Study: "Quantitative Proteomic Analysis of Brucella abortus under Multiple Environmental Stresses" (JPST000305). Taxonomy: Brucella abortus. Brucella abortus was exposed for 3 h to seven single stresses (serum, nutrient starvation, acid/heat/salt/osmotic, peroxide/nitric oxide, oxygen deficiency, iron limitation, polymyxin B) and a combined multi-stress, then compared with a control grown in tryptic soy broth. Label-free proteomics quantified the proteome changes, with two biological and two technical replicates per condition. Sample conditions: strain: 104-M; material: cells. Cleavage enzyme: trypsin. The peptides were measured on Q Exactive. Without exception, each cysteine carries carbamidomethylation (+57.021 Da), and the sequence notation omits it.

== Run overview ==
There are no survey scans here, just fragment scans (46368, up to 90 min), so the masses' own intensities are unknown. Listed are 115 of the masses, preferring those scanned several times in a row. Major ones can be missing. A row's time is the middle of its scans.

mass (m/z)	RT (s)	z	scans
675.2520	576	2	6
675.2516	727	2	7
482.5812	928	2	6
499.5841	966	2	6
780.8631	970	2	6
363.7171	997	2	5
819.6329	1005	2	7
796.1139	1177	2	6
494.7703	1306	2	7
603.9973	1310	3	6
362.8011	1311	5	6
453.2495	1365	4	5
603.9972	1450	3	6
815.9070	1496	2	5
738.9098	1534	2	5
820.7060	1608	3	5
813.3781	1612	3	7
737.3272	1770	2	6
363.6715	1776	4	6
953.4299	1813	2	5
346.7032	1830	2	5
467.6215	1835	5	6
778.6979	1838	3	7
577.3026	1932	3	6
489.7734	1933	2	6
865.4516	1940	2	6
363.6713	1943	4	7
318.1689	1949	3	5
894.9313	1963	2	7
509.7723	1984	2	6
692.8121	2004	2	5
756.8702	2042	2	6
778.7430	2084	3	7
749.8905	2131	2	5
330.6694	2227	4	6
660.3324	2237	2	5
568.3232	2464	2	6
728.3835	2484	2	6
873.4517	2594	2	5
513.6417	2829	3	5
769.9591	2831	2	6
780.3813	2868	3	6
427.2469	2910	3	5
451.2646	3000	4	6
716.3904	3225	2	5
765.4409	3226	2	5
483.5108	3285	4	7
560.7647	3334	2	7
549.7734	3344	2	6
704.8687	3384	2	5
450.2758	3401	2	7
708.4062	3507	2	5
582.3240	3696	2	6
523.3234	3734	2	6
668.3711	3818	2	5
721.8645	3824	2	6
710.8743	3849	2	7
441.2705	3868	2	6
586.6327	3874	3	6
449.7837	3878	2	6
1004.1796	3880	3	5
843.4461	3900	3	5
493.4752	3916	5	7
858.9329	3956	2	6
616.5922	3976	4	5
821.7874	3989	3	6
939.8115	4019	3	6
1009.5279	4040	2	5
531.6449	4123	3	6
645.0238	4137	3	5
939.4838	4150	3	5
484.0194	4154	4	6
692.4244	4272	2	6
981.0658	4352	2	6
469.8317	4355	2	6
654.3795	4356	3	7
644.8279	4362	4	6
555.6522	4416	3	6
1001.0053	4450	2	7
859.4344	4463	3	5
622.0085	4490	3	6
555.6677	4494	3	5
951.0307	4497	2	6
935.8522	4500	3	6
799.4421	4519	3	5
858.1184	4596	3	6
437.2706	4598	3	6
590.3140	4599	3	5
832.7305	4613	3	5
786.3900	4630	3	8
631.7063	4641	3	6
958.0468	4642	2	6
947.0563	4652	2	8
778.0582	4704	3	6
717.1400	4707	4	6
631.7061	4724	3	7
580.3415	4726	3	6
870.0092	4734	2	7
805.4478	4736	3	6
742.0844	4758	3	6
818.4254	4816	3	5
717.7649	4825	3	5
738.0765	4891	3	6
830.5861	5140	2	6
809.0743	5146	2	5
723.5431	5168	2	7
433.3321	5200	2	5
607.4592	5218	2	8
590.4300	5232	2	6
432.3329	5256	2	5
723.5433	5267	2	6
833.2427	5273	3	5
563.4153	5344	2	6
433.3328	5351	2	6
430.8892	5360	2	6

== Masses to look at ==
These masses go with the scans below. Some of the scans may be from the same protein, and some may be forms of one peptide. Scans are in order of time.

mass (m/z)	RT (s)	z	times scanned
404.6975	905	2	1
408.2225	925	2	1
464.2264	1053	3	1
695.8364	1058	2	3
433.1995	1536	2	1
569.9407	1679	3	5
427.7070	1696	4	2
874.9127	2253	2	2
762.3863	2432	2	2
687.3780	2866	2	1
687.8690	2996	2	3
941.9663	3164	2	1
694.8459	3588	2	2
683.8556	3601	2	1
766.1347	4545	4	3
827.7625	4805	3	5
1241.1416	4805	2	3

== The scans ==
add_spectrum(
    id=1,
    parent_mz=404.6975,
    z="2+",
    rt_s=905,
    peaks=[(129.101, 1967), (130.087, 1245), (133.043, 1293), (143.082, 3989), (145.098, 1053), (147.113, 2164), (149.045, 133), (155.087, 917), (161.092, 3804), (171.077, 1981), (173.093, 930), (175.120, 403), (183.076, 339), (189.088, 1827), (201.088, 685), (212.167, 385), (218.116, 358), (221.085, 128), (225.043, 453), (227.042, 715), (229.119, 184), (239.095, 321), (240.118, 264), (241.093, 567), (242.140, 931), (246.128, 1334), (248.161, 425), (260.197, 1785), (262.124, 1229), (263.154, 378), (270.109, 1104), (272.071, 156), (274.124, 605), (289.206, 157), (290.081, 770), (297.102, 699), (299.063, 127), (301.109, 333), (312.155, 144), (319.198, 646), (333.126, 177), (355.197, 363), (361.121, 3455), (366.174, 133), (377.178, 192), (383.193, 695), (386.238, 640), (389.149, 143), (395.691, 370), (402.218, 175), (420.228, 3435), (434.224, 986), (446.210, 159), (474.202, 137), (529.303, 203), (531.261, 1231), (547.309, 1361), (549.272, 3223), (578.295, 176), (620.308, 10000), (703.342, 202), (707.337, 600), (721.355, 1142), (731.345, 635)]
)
Annotated peaks:
| m/z | ion |
|---|---|
| 620.308 | y5 |
| 161.092 | a2 |
| 361.121 | int. AEC |
| 420.228 | y3 |
| 549.272 | y4 |
| 147.113 | y1 |
| 171.077 | b2-18 |
| 189.088 | b2 |
| 260.197 | y2 |
| 246.128 | int. CL-28 |
| 133.043 | C(cam) immonium |
| 130.087 | y1-17 |
| 531.261 | y4-18 |
| 721.355 | y6 |
| 145.098 | int. TA-28 |
| 173.093 | int. TA |
| 290.081 | int. EC |
| 201.088 | int. AE |
| 274.124 | int. CL |
| 395.691 | precursor-18^2 |
| 183.076 | int. AE-18 |
| 703.342 | y6-18 |
| 402.218 | y3-18 |
| 272.071 | int. EC-18 |
| 474.202 | int. AECL |
Interpretation: STAECLK, 0.99
Protein: Acetyl-coenzyme A carboxylase carboxyl transferase subunit alpha (accA, Q57AM5)

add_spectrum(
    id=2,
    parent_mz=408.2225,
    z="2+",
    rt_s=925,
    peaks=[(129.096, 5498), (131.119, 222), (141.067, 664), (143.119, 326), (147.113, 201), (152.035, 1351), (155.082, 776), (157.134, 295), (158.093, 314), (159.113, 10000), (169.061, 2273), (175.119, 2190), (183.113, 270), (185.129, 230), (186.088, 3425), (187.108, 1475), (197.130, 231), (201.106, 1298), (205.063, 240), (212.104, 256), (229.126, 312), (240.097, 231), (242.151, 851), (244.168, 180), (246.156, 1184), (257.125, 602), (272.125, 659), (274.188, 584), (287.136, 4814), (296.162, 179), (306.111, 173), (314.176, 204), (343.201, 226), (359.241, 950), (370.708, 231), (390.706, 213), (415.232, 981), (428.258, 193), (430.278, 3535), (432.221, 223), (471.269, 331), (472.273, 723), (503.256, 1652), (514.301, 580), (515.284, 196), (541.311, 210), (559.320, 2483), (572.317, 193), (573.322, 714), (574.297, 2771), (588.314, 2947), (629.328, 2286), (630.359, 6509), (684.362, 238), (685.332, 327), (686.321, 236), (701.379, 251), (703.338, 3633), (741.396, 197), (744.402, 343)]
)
Annotated peaks:
| m/z | ion |
|---|---|
| 630.359 | y6 |
| 430.278 | y4 |
| 186.088 | b2 |
| 559.320 | y5 |
| 169.061 | b2-17 |
| 175.119 | y1 |
| 246.156 | y2 |
| 359.241 | y3 |
| 272.125 | int. AEA |
| 257.125 | b3 |
| 158.093 | a2 |
| 370.708 | y7-18^2 |
| 240.097 | b3-17 |
| 541.311 | y5-18 |
| 741.396 | y7-17 |
Interpretation: GQAEAIAR, 0.99
Protein: Acetyl-coenzyme A carboxylase carboxyl transferase subunit alpha (accA, Q57AM5)

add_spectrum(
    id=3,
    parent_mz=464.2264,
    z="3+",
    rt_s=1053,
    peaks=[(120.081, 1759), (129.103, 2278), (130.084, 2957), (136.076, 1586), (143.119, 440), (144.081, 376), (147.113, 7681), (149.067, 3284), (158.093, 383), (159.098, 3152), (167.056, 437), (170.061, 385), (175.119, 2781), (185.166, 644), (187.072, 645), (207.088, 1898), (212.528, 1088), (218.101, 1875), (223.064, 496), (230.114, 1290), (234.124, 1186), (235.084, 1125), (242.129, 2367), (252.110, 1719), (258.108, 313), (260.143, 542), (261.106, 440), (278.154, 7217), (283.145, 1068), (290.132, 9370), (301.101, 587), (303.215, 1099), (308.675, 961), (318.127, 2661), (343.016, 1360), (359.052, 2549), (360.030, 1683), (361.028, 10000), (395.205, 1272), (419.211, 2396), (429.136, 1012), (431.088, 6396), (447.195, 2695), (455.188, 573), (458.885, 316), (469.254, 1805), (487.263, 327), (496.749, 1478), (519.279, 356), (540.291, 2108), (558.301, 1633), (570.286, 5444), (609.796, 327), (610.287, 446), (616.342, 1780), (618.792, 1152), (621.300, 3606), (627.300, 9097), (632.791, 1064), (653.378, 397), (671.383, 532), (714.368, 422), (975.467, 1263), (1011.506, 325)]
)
Annotated peaks:
| m/z | ion |
|---|---|
| 627.300 | y11^2 |
| 570.286 | y10^2 |
| 621.300 | y5 |
| 175.119 | y1 |
| 120.081 | F immonium |
| 252.110 | b2 |
| 136.076 | Y immonium |
| 496.749 | y9^2 |
| 395.205 | y3 |
| 975.467 | y9-17 |
| 618.792 | y11-17^2 |
| 235.084 | b2-17 |
| 158.093 | y1-17 |
Interpretation: HNFGSARPEGYR, 0.99
Protein: Acetyl-coenzyme A carboxylase carboxyl transferase subunit alpha (accA, Q57AM5)
Probably mixed in: DAAIAQSPR (2+, m/z 464.75): b2 187.072, b3 258.108, y4 487.263, y5 558.301, y6 671.383

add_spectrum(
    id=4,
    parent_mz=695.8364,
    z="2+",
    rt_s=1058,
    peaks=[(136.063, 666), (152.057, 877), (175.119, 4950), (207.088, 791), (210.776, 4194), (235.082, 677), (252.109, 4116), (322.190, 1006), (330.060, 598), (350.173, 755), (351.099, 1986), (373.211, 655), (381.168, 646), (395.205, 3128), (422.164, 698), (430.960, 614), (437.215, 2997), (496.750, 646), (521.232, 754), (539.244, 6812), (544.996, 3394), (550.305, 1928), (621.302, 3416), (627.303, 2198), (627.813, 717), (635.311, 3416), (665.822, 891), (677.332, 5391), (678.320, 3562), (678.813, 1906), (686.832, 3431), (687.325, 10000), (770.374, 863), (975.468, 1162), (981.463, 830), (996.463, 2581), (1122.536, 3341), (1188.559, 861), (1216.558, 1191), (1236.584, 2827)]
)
Same neutral mass as scan 3, in a different charge state and at about the same time. Shared peaks include scan 3's b2, y1, y3, y5, y9^2 and y11^2.
Annotated peaks:
| m/z | ion |
|---|---|
| 687.325 | precursor-17^2 |
| 175.119 | y1 |
| 252.109 | b2 |
| 686.832 | precursor-18^2 |
| 621.302 | y5 |
| 1122.536 | y10-17 |
| 395.205 | y3 |
| 1236.584 | y11-17 |
| 996.463 | b9 |
| 627.303 | y11^2 |
| 1216.558 | b11 |
| 975.468 | y9-17 |
| 770.374 | b7 |
| 1188.559 | a11 |
| 235.082 | b2-17 |
| 496.750 | y9^2 |
| 381.168 | b3-18 |
Interpretation: HNFGSARPEGYR, 0.99
Protein: Acetyl-coenzyme A carboxylase carboxyl transferase subunit alpha (accA, Q57AM5)

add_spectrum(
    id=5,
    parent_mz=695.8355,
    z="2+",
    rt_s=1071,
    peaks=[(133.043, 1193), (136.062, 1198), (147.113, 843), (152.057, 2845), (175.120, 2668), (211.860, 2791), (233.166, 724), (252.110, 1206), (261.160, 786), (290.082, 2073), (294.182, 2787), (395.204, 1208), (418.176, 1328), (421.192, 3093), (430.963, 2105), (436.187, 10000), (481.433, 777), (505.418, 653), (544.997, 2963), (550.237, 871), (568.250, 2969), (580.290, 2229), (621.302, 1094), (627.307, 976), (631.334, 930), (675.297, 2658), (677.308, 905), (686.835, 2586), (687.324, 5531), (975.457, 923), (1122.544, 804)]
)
The same neutral mass as scan 3, at another charge and at about the same time. Shared peaks include scan 3's b2, y1, y3, y5 and y11^2.
Annotated peaks:
| m/z | ion |
|---|---|
| 687.324 | precursor-17^2 |
| 175.120 | y1 |
| 686.835 | precursor-18^2 |
| 395.204 | y3 |
| 252.110 | b2 |
| 621.302 | y5 |
| 627.307 | y11^2 |
| 1122.544 | y10-17 |
Interpretation: HNFGSARPEGYR, 0.90
Protein: Acetyl-coenzyme A carboxylase carboxyl transferase subunit alpha (accA, Q57AM5)

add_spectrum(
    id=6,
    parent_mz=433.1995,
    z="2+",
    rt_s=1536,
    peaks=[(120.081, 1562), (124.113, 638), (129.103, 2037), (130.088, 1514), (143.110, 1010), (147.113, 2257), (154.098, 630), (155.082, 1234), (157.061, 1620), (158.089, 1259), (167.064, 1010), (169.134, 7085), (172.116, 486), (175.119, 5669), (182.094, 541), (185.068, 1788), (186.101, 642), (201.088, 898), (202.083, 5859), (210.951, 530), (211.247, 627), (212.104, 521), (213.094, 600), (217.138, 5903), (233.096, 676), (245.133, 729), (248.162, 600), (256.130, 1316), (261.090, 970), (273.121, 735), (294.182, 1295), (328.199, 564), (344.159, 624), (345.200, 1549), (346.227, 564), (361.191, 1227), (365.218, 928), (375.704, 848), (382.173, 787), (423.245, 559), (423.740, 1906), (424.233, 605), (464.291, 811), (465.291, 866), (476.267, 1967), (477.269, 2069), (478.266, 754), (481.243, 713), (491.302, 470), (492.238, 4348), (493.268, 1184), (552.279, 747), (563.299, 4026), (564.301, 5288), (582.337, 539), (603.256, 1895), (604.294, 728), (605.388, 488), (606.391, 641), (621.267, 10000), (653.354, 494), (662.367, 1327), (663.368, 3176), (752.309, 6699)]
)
Annotated peaks:
| m/z | ion |
|---|---|
| 621.267 | y5 |
| 752.309 | y6 |
| 217.138 | a2 |
| 175.119 | y1 |
| 603.256 | y5-18 |
| 158.089 | y1-17 |
| 273.121 | y2-17 |
| 245.133 | b2 |
| 344.159 | y3-17 |
Interpretation: IMEMADR, 0.40
Protein: Acetyl-coenzyme A carboxylase carboxyl transferase subunit alpha (accA, Q57AM5), if the peptide is right

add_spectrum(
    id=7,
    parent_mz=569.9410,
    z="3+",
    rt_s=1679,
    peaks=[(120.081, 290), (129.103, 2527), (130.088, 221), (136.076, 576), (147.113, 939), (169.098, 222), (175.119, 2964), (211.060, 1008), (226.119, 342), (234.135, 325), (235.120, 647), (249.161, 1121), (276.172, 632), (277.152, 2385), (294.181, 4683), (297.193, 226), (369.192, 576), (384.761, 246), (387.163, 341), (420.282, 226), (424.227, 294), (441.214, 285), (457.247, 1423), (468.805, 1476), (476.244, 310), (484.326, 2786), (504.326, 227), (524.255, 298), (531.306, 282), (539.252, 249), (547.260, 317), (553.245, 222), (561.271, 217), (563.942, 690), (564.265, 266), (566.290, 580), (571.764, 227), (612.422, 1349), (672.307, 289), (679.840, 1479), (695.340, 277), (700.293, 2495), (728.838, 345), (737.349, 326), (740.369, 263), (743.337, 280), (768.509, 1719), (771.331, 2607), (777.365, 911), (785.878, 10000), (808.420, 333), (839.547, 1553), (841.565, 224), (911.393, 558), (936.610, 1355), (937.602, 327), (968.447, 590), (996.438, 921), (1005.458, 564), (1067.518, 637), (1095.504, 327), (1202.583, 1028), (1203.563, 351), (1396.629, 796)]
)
Annotated peaks:
| m/z | ion |
|---|---|
| 785.878 | y12^2 |
| 175.119 | y1 |
| 679.840 | y10^2 |
| 1202.583 | y9 |
| 996.438 | b8-17 |
| 777.365 | y12-17^2 |
| 563.942 | precursor-18^3 |
| 235.120 | b2 |
| 968.447 | y7 |
| 566.290 | y4 |
| 136.076 | Y immonium |
| 369.192 | int. PDR |
| 728.838 | y11-17^2 |
| 808.420 | y6 |
| 737.349 | y11^2 |
| 524.255 | y12^3 |
| 695.340 | y5 |
| 564.265 | precursor-17^3 |
| 740.369 | b6 |
| 571.764 | b9^2 |
Interpretation: HPDRPHCLEYIDR, 0.99
Protein: Acetyl-coenzyme A carboxylase carboxyl transferase subunit alpha (accA, Q57AM5)
Probably mixed in: DRDPSEAPAGVKPVIR (3+, m/z 569.65): b3 387.163, y4 484.326, y5 612.422, b6 700.293, y7 768.509, b7 771.331, y8 839.547, b11 1095.504

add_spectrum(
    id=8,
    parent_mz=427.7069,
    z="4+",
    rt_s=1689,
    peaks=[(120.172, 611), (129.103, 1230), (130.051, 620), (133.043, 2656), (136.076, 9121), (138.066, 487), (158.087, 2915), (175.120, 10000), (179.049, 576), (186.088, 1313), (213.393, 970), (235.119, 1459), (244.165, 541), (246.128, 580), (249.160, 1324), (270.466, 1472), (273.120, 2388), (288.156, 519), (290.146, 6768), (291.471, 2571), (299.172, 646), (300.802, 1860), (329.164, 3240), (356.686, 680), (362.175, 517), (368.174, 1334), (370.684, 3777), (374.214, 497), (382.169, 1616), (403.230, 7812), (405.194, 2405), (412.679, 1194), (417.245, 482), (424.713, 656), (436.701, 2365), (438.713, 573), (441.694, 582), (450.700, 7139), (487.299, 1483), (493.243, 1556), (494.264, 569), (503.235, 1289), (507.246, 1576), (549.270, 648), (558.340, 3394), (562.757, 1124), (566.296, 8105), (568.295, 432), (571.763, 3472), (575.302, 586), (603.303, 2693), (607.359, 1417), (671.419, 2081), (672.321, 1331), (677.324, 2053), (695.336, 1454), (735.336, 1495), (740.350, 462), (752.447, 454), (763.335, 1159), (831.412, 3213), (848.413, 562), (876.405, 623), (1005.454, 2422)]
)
The same neutral mass as scan 7, in a different charge state and at about the same time. The peaks in common include scan 7's b2, b9^2, y1, y4 and y5.
Annotated peaks:
| m/z | ion |
|---|---|
| 175.120 | y1 |
| 136.076 | Y immonium |
| 566.296 | y4 |
| 403.230 | y3 |
| 450.700 | b7^2 |
| 290.146 | y2 |
| 370.684 | b6^2 |
| 571.763 | b9^2 |
| 603.303 | b5 |
| 133.043 | C(cam) immonium |
| 273.120 | y2-17 |
| 677.324 | y5-18 |
| 300.802 | b7^3 |
| 507.246 | b8^2 |
| 235.119 | b2 |
| 695.336 | y5 |
| 763.335 | int. PDRPHC |
| 562.757 | b9-18^2 |
| 549.270 | y4-17 |
| 575.302 | a5 |
| 441.694 | b7-18^2 |
| 362.175 | b6-17^2 |
Interpretation: HPDRPHCLEYIDR, 0.99
Protein: Acetyl-coenzyme A carboxylase carboxyl transferase subunit alpha (accA, Q57AM5)

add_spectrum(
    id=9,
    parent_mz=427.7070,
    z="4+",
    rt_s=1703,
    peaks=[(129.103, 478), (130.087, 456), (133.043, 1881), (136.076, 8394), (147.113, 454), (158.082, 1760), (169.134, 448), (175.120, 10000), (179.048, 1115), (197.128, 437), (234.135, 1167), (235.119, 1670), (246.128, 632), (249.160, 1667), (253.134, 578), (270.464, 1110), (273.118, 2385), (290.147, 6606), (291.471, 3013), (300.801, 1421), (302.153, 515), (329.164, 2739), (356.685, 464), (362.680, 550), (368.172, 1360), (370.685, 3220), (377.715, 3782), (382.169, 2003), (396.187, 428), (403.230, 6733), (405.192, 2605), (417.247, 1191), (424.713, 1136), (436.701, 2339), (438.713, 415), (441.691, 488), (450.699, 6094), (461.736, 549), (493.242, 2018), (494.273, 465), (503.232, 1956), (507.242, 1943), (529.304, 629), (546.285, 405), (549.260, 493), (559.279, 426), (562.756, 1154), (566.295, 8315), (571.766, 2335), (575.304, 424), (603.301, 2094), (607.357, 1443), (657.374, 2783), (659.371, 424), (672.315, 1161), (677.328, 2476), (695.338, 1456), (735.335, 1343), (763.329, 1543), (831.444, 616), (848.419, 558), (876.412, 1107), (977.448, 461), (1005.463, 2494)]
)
The same precursor as scan 8 and at about the same time. Recurring here: that scan's b7^3, b8^2, b9^2, y1, y2, y3, y4 and y5.
Annotated peaks:
| m/z | ion |
|---|---|
| 175.120 | y1 |
| 136.076 | Y immonium |
| 566.295 | y4 |
| 403.230 | y3 |
| 290.147 | y2 |
| 450.699 | b7^2 |
| 370.685 | b6^2 |
| 677.328 | y5-18 |
| 273.118 | y2-17 |
| 571.766 | b9^2 |
| 603.301 | b5 |
| 507.242 | b8^2 |
| 133.043 | C(cam) immonium |
| 235.119 | b2 |
| 763.329 | int. PDRPHC |
| 695.338 | y5 |
| 300.801 | b7^3 |
| 562.756 | b9-18^2 |
| 302.153 | b5^2 |
| 441.691 | b7-18^2 |
| 575.304 | a5 |
Interpretation: HPDRPHCLEYIDR, 0.99
Protein: Acetyl-coenzyme A carboxylase carboxyl transferase subunit alpha (accA, Q57AM5)

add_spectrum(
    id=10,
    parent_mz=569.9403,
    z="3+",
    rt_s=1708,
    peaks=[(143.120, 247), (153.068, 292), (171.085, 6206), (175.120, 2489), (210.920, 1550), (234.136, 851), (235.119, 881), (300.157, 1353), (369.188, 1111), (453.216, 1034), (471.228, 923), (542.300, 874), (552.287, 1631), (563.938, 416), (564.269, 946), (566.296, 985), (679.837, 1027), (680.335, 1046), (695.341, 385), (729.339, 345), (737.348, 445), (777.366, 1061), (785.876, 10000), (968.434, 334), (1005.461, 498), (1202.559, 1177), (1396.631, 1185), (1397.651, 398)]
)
Same neutral mass as scan 9, in a different charge state and at about the same time. Shared peaks include that scan's b2, y1, y4 and y5.
Annotated peaks:
| m/z | ion |
|---|---|
| 785.876 | y12^2 |
| 175.120 | y1 |
| 1202.559 | y9 |
| 369.188 | int. PDR |
| 777.366 | y12-17^2 |
| 680.335 | y10^2+i |
| 679.837 | y10^2 |
| 566.296 | y4 |
| 564.269 | precursor-17^3 |
| 235.119 | b2 |
| 737.348 | y11^2 |
| 563.938 | precursor-18^3 |
| 695.341 | y5 |
| 968.434 | y7 |
Interpretation: HPDRPHCLEYIDR, 0.99
Protein: Acetyl-coenzyme A carboxylase carboxyl transferase subunit alpha (accA, Q57AM5)

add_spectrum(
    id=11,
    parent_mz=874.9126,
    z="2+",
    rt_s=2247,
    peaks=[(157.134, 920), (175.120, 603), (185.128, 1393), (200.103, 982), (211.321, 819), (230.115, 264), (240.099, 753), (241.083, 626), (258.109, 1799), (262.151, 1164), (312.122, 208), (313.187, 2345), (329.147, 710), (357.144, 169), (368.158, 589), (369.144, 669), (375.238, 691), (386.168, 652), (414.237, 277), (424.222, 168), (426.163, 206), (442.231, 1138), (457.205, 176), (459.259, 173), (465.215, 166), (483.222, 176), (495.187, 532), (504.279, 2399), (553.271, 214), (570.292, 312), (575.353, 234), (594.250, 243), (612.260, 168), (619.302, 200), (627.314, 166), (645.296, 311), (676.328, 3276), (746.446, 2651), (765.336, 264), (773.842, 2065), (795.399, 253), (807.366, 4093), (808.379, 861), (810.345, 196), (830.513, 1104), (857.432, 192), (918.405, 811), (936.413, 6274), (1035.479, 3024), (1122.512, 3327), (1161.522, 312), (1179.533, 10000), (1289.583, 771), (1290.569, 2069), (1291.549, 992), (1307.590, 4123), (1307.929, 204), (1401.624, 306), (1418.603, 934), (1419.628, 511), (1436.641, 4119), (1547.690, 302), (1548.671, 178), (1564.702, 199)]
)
Annotated peaks:
| m/z | ion |
|---|---|
| 1179.533 | y11 |
| 936.413 | y8 |
| 1307.590 | y12 |
| 1436.641 | y13 |
| 807.366 | y7 |
| 1122.512 | y10 |
| 676.328 | y6 |
| 1035.479 | y9 |
| 504.279 | y4 |
| 313.187 | b3 |
| 1290.569 | y12-17 |
| 773.842 | y14-18^2 |
| 258.109 | int. QE |
| 185.128 | b2 |
| 262.151 | y2 |
| 442.231 | b4 |
| 200.103 | int. AQ |
| 157.134 | a2 |
| 918.405 | y8-18 |
| 1289.583 | y12-18 |
| 240.099 | int. QE-18 |
| 329.147 | int. AQE |
| 375.238 | y3 |
| 386.168 | int. QEQ |
| 175.120 | y1 |
| 368.158 | int. QEQ-18 |
| 570.292 | b5 |
| 1161.522 | y11-18 |
| 645.296 | y12-18^2 |
| 414.237 | a4 |
| 230.115 | int. QE-28 |
| 795.399 | b8-18 |
| 553.271 | b5-17 |
| 619.302 | y5 |
| 1564.702 | y14 |
| 457.205 | int. AQEQ |
| 424.222 | b4-18 |
| 627.314 | b6 |
Interpretation: LAQEQGSVEMGDEISR, 0.99
Protein: Acetyl-coenzyme A carboxylase carboxyl transferase subunit alpha (accA, Q57AM5)

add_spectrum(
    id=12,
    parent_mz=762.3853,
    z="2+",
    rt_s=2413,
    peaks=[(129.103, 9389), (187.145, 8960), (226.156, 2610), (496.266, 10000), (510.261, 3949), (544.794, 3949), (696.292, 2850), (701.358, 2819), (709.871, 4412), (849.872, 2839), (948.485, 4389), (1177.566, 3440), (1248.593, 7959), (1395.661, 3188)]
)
Annotated peaks:
| m/z | ion |
|---|---|
| 1248.593 | y12 |
| 948.485 | y9 |
| 1177.566 | y11 |
| 1395.661 | y13 |
Interpretation: KFANDEALQAGFGR, 0.90
Protein: Acetyl-coenzyme A carboxylase carboxyl transferase subunit alpha (accA, Q57AM5)

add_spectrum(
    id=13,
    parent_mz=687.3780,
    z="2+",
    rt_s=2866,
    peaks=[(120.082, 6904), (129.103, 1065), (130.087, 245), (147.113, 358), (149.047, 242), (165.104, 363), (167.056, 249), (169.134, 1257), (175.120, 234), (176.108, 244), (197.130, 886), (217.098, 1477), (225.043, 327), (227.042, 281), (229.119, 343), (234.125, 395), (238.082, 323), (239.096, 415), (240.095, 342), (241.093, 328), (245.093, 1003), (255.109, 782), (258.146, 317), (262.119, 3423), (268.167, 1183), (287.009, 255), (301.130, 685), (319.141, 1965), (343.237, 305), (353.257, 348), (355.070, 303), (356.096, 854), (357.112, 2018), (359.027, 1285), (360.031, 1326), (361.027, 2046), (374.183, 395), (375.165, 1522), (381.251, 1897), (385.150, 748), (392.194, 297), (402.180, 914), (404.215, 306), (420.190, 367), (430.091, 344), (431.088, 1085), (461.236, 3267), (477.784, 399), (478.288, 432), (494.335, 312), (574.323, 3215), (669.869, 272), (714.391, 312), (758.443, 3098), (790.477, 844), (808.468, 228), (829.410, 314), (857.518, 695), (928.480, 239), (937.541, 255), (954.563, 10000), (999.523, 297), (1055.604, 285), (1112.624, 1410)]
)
Annotated peaks:
| m/z | ion |
|---|---|
| 954.563 | y9 |
| 120.082 | F immonium |
| 262.119 | b2 |
| 461.236 | y4 |
| 574.323 | y5 |
| 758.443 | y7 |
| 319.141 | b3 |
| 381.251 | int. PVAI |
| 1112.624 | y11 |
| 169.134 | int. PV-28 |
| 268.167 | int. PVA |
| 129.103 | y1-18 |
| 245.093 | b2-17 |
| 402.180 | b4-18 |
| 197.130 | int. PV |
| 857.518 | y8 |
| 301.130 | b3-18 |
| 478.288 | y9^2+i |
| 477.784 | y9^2 |
| 234.125 | a2 |
| 420.190 | b4 |
| 147.113 | y1 |
| 258.146 | y2-18 |
| 494.335 | int. PVAII |
| 404.215 | y3 |
| 392.194 | a4 |
| 1055.604 | y10 |
| 937.541 | y9-17 |
| 130.087 | y1-17 |
Interpretation: FNGTPVAIIGQEK, 0.99
Protein: Acetyl-coenzyme A carboxylase carboxyl transferase subunit alpha (accA, Q57AM5)

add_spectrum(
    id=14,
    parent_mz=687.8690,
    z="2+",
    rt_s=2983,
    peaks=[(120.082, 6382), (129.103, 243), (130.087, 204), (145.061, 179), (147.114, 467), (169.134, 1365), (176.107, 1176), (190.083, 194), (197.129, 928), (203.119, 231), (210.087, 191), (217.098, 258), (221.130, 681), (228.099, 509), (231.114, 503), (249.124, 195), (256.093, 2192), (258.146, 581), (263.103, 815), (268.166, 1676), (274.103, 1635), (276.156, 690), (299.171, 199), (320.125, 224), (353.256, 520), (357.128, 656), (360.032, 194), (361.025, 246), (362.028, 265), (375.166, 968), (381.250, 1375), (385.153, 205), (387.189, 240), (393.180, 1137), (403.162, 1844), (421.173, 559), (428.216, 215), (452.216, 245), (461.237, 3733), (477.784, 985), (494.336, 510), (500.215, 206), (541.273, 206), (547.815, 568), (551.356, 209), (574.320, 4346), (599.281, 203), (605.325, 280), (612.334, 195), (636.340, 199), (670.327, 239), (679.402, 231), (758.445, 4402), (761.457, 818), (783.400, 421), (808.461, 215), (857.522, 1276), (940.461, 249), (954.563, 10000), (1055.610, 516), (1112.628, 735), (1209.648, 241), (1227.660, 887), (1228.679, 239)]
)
Against scan 13, this peptide measures about 0.98 Da heavier. The peaks in common include that scan's y1, y4, y5, y7, y9, y9^2, y10 and y11. Shifted by that mass: scan 13's b2 to 263.103, b3 to 320.125, b4 to 421.173.
Annotated peaks:
| m/z | ion |
|---|---|
| 954.563 | y9 |
| 120.082 | F immonium |
| 758.445 | y7 |
| 574.320 | y5 |
| 461.237 | y4 |
| 256.093 | int. N(+0.98)GT-18 |
| 403.162 | b4-18 |
| 268.166 | int. PVA |
| 274.103 | int. N(+0.98)GT |
| 381.250 | int. PVAI |
| 169.134 | int. PV-28 |
| 393.180 | a4 |
| 477.784 | y9^2 |
| 197.129 | int. PV |
| 1227.660 | y12 |
| 263.103 | b2 |
| 1112.628 | y11 |
| 276.156 | y2 |
| 258.146 | y2-18 |
| 547.815 | y11-18^2 |
| 421.173 | b4 |
| 1055.610 | y10 |
| 494.336 | int. PVAII |
| 147.114 | y1 |
| 783.400 | b8-18 |
| 605.325 | y12-18^2 |
| 129.103 | y1-18 |
| 1209.648 | y12-18 |
| 387.189 | y3-17 |
| 670.327 | b7-18 |
| 320.125 | b3 |
| 428.216 | int. IGQE |
| 551.356 | int. PVAIIG |
| 500.215 | b5-18 |
| 130.087 | y1-17 |
| 599.281 | b6-18 |
| 299.171 | int. IGQ |
Interpretation: FN(+0.98)GTPVAIIGQEK, 0.99
Protein: Acetyl-coenzyme A carboxylase carboxyl transferase subunit alpha (accA, Q57AM5)

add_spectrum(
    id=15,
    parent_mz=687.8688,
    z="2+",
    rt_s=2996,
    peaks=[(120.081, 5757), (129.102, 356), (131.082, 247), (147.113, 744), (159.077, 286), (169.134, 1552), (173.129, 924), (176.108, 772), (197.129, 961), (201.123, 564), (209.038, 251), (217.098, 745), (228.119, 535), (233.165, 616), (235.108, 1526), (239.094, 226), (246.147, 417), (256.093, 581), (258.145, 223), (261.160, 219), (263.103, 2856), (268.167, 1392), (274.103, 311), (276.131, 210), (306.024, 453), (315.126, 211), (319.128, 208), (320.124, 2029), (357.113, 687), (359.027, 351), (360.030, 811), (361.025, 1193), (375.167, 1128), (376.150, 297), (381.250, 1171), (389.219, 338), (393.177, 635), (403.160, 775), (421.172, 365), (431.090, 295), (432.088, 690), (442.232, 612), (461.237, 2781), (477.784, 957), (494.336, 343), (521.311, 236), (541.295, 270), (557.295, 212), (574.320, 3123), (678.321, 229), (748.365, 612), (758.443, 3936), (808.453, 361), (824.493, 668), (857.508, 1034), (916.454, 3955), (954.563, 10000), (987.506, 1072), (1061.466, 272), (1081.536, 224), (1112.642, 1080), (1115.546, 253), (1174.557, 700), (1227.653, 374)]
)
The same precursor as scan 14 and at about the same time. Shared peaks include that scan's y1, y4, y5, y7, y9, y9^2, y11 and y12.
Annotated peaks:
| m/z | ion |
|---|---|
| 954.563 | y9 |
| 120.081 | F immonium |
| 758.443 | y7 |
| 574.320 | y5 |
| 263.103 | b2 |
| 461.237 | y4 |
| 320.124 | b3 |
| 169.134 | int. PV-28 |
| 235.108 | a2 |
| 268.167 | int. PVA |
| 381.250 | int. PVAI |
| 1112.642 | y11 |
| 857.508 | y8 |
| 197.129 | int. PV |
| 477.784 | y9^2 |
| 403.160 | b4-18 |
| 147.113 | y1 |
| 393.177 | a4 |
| 256.093 | int. N(+0.98)GT-18 |
| 1227.653 | y12 |
| 421.172 | b4 |
| 129.102 | y1-18 |
| 494.336 | int. PVAII |
| 274.103 | int. N(+0.98)GT |
| 159.077 | int. GT |
| 131.082 | int. GT-28 |
| 258.145 | y2-18 |
| 557.295 | y5-17 |
Interpretation: FN(+0.98)GTPVAIIGQEK, 0.99
Protein: Acetyl-coenzyme A carboxylase carboxyl transferase subunit alpha (accA, Q57AM5)

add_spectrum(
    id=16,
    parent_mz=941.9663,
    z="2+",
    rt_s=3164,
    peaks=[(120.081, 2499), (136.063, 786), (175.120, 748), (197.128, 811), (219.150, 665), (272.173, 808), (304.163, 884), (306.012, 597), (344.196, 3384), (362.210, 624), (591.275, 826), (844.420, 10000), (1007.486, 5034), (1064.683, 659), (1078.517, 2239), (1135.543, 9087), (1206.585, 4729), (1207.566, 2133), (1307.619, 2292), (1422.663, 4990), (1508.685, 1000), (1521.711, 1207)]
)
Annotated peaks:
| m/z | ion |
|---|---|
| 844.420 | y8 |
| 1135.543 | y11 |
| 1007.486 | y9 |
| 1422.663 | y14 |
| 1206.585 | y12 |
| 344.196 | b3-18 |
| 120.081 | F immonium |
| 1307.619 | y13 |
| 1078.517 | y10 |
| 1521.711 | y15 |
| 304.163 | y2 |
| 591.275 | y5 |
| 197.128 | b2-18 |
| 175.120 | y1 |
| 362.210 | b3 |
Interpretation: ITFVDTAGAYPGVSAEER, 0.99
Protein: Acetyl-coenzyme A carboxylase carboxyl transferase subunit alpha (accA, Q57AM5)

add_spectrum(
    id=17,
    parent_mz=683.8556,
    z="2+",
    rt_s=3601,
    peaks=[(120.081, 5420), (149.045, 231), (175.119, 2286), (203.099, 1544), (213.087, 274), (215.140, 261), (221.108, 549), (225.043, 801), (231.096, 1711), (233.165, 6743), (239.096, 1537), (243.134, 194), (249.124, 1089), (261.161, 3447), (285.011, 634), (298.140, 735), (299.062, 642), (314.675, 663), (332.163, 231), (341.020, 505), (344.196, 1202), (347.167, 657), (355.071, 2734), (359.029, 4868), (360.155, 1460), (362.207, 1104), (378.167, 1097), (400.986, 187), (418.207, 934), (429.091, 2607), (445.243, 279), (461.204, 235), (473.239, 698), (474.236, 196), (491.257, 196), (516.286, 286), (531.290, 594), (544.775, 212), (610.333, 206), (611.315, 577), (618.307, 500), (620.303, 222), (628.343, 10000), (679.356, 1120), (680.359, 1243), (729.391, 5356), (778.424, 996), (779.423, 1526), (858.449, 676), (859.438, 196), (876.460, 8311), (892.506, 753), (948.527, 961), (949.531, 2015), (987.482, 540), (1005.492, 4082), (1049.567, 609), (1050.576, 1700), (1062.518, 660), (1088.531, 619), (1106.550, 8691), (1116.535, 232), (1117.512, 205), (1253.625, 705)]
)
Annotated peaks:
| m/z | ion |
|---|---|
| 628.343 | y6 |
| 1106.550 | y10 |
| 876.460 | y8 |
| 233.165 | a2 |
| 120.081 | F immonium |
| 729.391 | y7 |
| 261.161 | b2 |
| 175.119 | y1 |
| 360.155 | int. FTE-18 |
| 344.196 | b3-18 |
| 362.207 | b3 |
| 378.167 | int. FTE |
| 249.124 | int. FT |
| 418.207 | y4 |
| 1253.625 | y11 |
| 473.239 | b4-18 |
| 858.449 | y8-18 |
| 314.675 | y6^2 |
| 347.167 | y3 |
| 1088.531 | y10-18 |
| 531.290 | y5 |
| 611.315 | y6-17 |
| 618.307 | y11-18^2 |
| 544.775 | y10-18^2 |
| 610.333 | y6-18 |
| 859.438 | y8-17 |
Interpretation: LFTEFTPLAGDR, 0.99
Protein: Acetyl-coenzyme A carboxylase carboxyl transferase subunit alpha (accA, Q57AM5)

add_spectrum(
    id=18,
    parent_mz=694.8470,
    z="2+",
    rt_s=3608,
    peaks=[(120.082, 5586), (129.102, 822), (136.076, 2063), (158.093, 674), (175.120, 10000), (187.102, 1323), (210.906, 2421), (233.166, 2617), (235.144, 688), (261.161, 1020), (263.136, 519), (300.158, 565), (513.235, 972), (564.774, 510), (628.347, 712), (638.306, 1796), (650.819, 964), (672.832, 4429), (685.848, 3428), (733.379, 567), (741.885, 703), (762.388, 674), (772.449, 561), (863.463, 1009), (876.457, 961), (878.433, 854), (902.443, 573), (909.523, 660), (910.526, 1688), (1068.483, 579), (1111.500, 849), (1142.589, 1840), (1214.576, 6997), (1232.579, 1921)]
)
Annotated peaks:
| m/z | ion |
|---|---|
| 175.120 | y1 |
| 1214.576 | b11 |
| 120.082 | F immonium |
| 685.848 | precursor-18^2 |
| 233.166 | a2 |
| 638.306 | y11^2 |
| 261.161 | b2 |
| 513.235 | b4 |
| 876.457 | y8 |
| 1111.500 | y10-17 |
| 628.347 | y6 |
| 158.093 | y1-17 |
| 564.774 | y10^2 |
Interpretation: LFTEFTPLAGDR and a sodium ion in place of a proton (+21.982 Da), position not fixed by the fragments, 0.40
Protein: Acetyl-coenzyme A carboxylase carboxyl transferase subunit alpha (accA, Q57AM5), if the peptide is right

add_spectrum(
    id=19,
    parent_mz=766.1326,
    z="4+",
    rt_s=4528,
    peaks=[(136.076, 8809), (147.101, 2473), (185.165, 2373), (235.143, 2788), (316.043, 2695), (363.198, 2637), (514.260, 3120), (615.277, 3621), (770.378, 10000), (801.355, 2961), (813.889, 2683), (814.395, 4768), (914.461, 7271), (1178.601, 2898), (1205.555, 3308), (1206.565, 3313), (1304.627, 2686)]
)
Annotated peaks:
| m/z | ion |
|---|---|
| 770.378 | y14^2 |
| 136.076 | Y immonium |
| 914.461 | y7 |
| 814.395 | y15^2+i |
| 615.277 | y5 |
| 1206.565 | b10-18+i |
| 1205.555 | b10-18 |
| 514.260 | y8^2 |
| 801.355 | y6 |
| 235.143 | a2 |
| 1304.627 | b11-18 |
| 813.889 | y15^2 |
| 363.198 | y3 |
Interpretation: VYMLEHSIYSVISPEGAASILWHDSTR, 0.90
Protein: Acetyl-coenzyme A carboxylase carboxyl transferase subunit alpha (accA, Q57AM5)

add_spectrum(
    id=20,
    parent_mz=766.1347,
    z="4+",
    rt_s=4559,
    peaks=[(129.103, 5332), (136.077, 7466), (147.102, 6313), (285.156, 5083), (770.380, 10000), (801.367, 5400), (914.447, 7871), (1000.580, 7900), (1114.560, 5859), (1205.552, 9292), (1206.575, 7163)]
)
Same precursor as scan 19. The peaks in common include scan 19's y6, y7 and y14^2.
Annotated peaks:
| m/z | ion |
|---|---|
| 770.380 | y14^2 |
| 1205.552 | b10-18 |
| 914.447 | y7 |
| 136.077 | Y immonium |
| 1114.560 | y9 |
| 801.367 | y6 |
Interpretation: VYMLEHSIYSVISPEGAASILWHDSTR, 0.60
Protein: Acetyl-coenzyme A carboxylase carboxyl transferase subunit alpha (accA, Q57AM5), if the peptide is right

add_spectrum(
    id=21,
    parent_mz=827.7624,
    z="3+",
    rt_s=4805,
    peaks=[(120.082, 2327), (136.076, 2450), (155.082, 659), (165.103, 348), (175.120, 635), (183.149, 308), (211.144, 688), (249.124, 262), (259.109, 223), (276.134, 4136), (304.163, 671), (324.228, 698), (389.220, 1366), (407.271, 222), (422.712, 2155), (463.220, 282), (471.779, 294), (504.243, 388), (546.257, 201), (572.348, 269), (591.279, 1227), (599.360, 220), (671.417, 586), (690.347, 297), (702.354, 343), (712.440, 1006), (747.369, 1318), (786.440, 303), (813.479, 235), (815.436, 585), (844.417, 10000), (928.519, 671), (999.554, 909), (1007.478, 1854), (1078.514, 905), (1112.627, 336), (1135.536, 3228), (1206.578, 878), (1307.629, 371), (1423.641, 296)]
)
Against scan 16, this peptide measures about 598.35 Da heavier. Recurring here: scan 16's y2, y5, y8, y9, y10, y11, y12 and y13.
Annotated peaks:
| m/z | ion |
|---|---|
| 844.417 | y8 |
| 276.134 | b2 |
| 1135.536 | y11 |
| 136.076 | Y immonium |
| 120.082 | F immonium |
| 422.712 | y8^2 |
| 1007.478 | y9 |
| 389.220 | b3 |
| 747.369 | y7 |
| 591.279 | y5 |
| 712.440 | b6 |
| 1078.514 | y10 |
| 1206.578 | y12 |
| 324.228 | int. LPL |
| 211.144 | int. LP |
| 304.163 | y2 |
| 155.082 | int. PG |
| 175.120 | y1 |
| 671.417 | int. PLITFV |
| 504.243 | y4 |
| 1307.629 | y13 |
| 183.149 | int. LP-28 |
| 690.347 | y6 |
| 463.220 | int. TFVD |
| 572.348 | int. PLITF |
| 249.124 | int. TF |
| 813.479 | b7 |
| 259.109 | b2-17 |
| 599.360 | b5 |
Interpretation: FQLPLITFVDTAGAYPGVSAEER, 0.99
Protein: Acetyl-coenzyme A carboxylase carboxyl transferase subunit alpha (accA, Q57AM5)

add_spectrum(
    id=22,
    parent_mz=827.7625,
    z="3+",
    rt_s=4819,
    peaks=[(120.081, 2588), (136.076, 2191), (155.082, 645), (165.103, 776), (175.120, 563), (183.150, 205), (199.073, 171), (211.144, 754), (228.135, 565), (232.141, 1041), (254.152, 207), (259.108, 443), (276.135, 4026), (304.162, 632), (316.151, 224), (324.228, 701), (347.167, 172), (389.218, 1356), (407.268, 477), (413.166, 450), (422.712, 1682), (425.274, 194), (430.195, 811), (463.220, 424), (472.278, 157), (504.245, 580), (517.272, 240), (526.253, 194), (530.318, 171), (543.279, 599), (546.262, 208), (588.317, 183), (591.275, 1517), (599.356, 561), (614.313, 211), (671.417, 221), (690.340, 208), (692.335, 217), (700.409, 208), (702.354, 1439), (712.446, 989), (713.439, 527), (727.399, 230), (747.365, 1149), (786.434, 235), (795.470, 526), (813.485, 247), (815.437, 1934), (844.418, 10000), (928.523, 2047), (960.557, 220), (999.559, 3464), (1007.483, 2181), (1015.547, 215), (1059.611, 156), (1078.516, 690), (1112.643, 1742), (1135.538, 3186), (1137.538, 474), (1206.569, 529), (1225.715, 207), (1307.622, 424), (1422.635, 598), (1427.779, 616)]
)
The same precursor as scan 21 and at about the same time. The peaks in common include that scan's y7, y8, y8^2, y9, y10, y11, y12 and y13.
Annotated peaks:
| m/z | ion |
|---|---|
| 844.418 | y8 |
| 276.135 | b2 |
| 1135.538 | y11 |
| 120.081 | F immonium |
| 136.076 | Y immonium |
| 1007.483 | y9 |
| 422.712 | y8^2 |
| 591.275 | y5 |
| 389.218 | b3 |
| 747.365 | y7 |
| 712.446 | b6 |
| 211.144 | int. LP |
| 324.228 | int. LPL |
| 1078.516 | y10 |
| 155.082 | int. PG |
| 304.162 | y2 |
| 1422.635 | y14 |
| 504.245 | y4 |
| 175.120 | y1 |
| 599.356 | b5 |
| 1206.569 | y12 |
| 795.470 | b7-18 |
| 259.108 | b2-17 |
| 463.220 | int. TFVD |
| 1307.622 | y13 |
| 813.485 | b7 |
| 316.151 | int. VDT |
| 671.417 | int. PLITFV |
| 960.557 | b8 |
| 690.340 | y6 |
| 254.152 | int. PGV |
| 183.150 | int. LP-28 |
| 425.274 | int. PLIT |
| 1059.611 | b9 |
Interpretation: FQLPLITFVDTAGAYPGVSAEER, 0.99
Protein: Acetyl-coenzyme A carboxylase carboxyl transferase subunit alpha (accA, Q57AM5)

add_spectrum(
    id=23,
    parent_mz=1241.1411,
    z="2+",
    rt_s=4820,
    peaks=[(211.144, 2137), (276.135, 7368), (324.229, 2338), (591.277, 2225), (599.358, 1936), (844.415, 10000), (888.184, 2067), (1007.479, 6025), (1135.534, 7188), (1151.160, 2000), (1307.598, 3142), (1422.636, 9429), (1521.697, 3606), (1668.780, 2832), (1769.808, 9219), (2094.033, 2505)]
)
The same neutral mass as scan 22, in a different charge state and at about the same time. The peaks in common include that scan's b2, b5, y5, y8, y9, y11, y13 and y14.
Annotated peaks:
| m/z | ion |
|---|---|
| 844.415 | y8 |
| 1422.636 | y14 |
| 1769.808 | y17 |
| 276.135 | b2 |
| 1135.534 | y11 |
| 1007.479 | y9 |
| 1521.697 | y15 |
| 1307.598 | y13 |
| 1668.780 | y16 |
| 324.229 | int. LPL |
| 591.277 | y5 |
| 211.144 | int. LP |
| 599.358 | b5 |
Interpretation: FQLPLITFVDTAGAYPGVSAEER, 0.99
Protein: Acetyl-coenzyme A carboxylase carboxyl transferase subunit alpha (accA, Q57AM5)

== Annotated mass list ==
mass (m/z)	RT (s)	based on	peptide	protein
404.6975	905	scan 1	STAECLK	accA
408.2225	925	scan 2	GQAEAIAR	accA
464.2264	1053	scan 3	HNFGSARPEGYR	accA
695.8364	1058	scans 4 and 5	HNFGSARPEGYR	accA
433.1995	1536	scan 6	IMEMADR (only a guess)	accA, if the peptide is right
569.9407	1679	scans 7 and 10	HPDRPHCLEYIDR	accA
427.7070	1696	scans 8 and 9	HPDRPHCLEYIDR	accA
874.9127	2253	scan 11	LAQEQGSVEMGDEISR	accA
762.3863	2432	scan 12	KFANDEALQAGFGR	accA
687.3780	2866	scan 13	FNGTPVAIIGQEK	accA
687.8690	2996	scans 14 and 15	FN(+0.98)GTPVAIIGQEK	accA
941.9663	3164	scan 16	ITFVDTAGAYPGVSAEER	accA
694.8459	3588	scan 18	LFTEFTPLAGDR + a sodium ion in place of a proton (+21.982 Da) (site open) (only a guess)	accA, if the peptide is right
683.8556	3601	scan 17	LFTEFTPLAGDR	accA
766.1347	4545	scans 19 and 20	VYMLEHSIYSVISPEGAASILWHDSTR	accA
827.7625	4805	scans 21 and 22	FQLPLITFVDTAGAYPGVSAEER	accA
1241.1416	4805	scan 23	FQLPLITFVDTAGAYPGVSAEER	accA

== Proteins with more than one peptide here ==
- Scans 1, 2, 3, 4, 5, 7, 8, 9, 10, 11, 12, 13, 14, 15, 16, 17, 19, 21, 22 and 23: 11 peptides of Acetyl-coenzyme A carboxylase carboxyl transferase subunit alpha (accA, Q57AM5). These scans cover residues 24-39, 66-117, 127-138, 150-187 and 214-240 of its 317 residues. Scans 6, 18 and 20 may belong here too.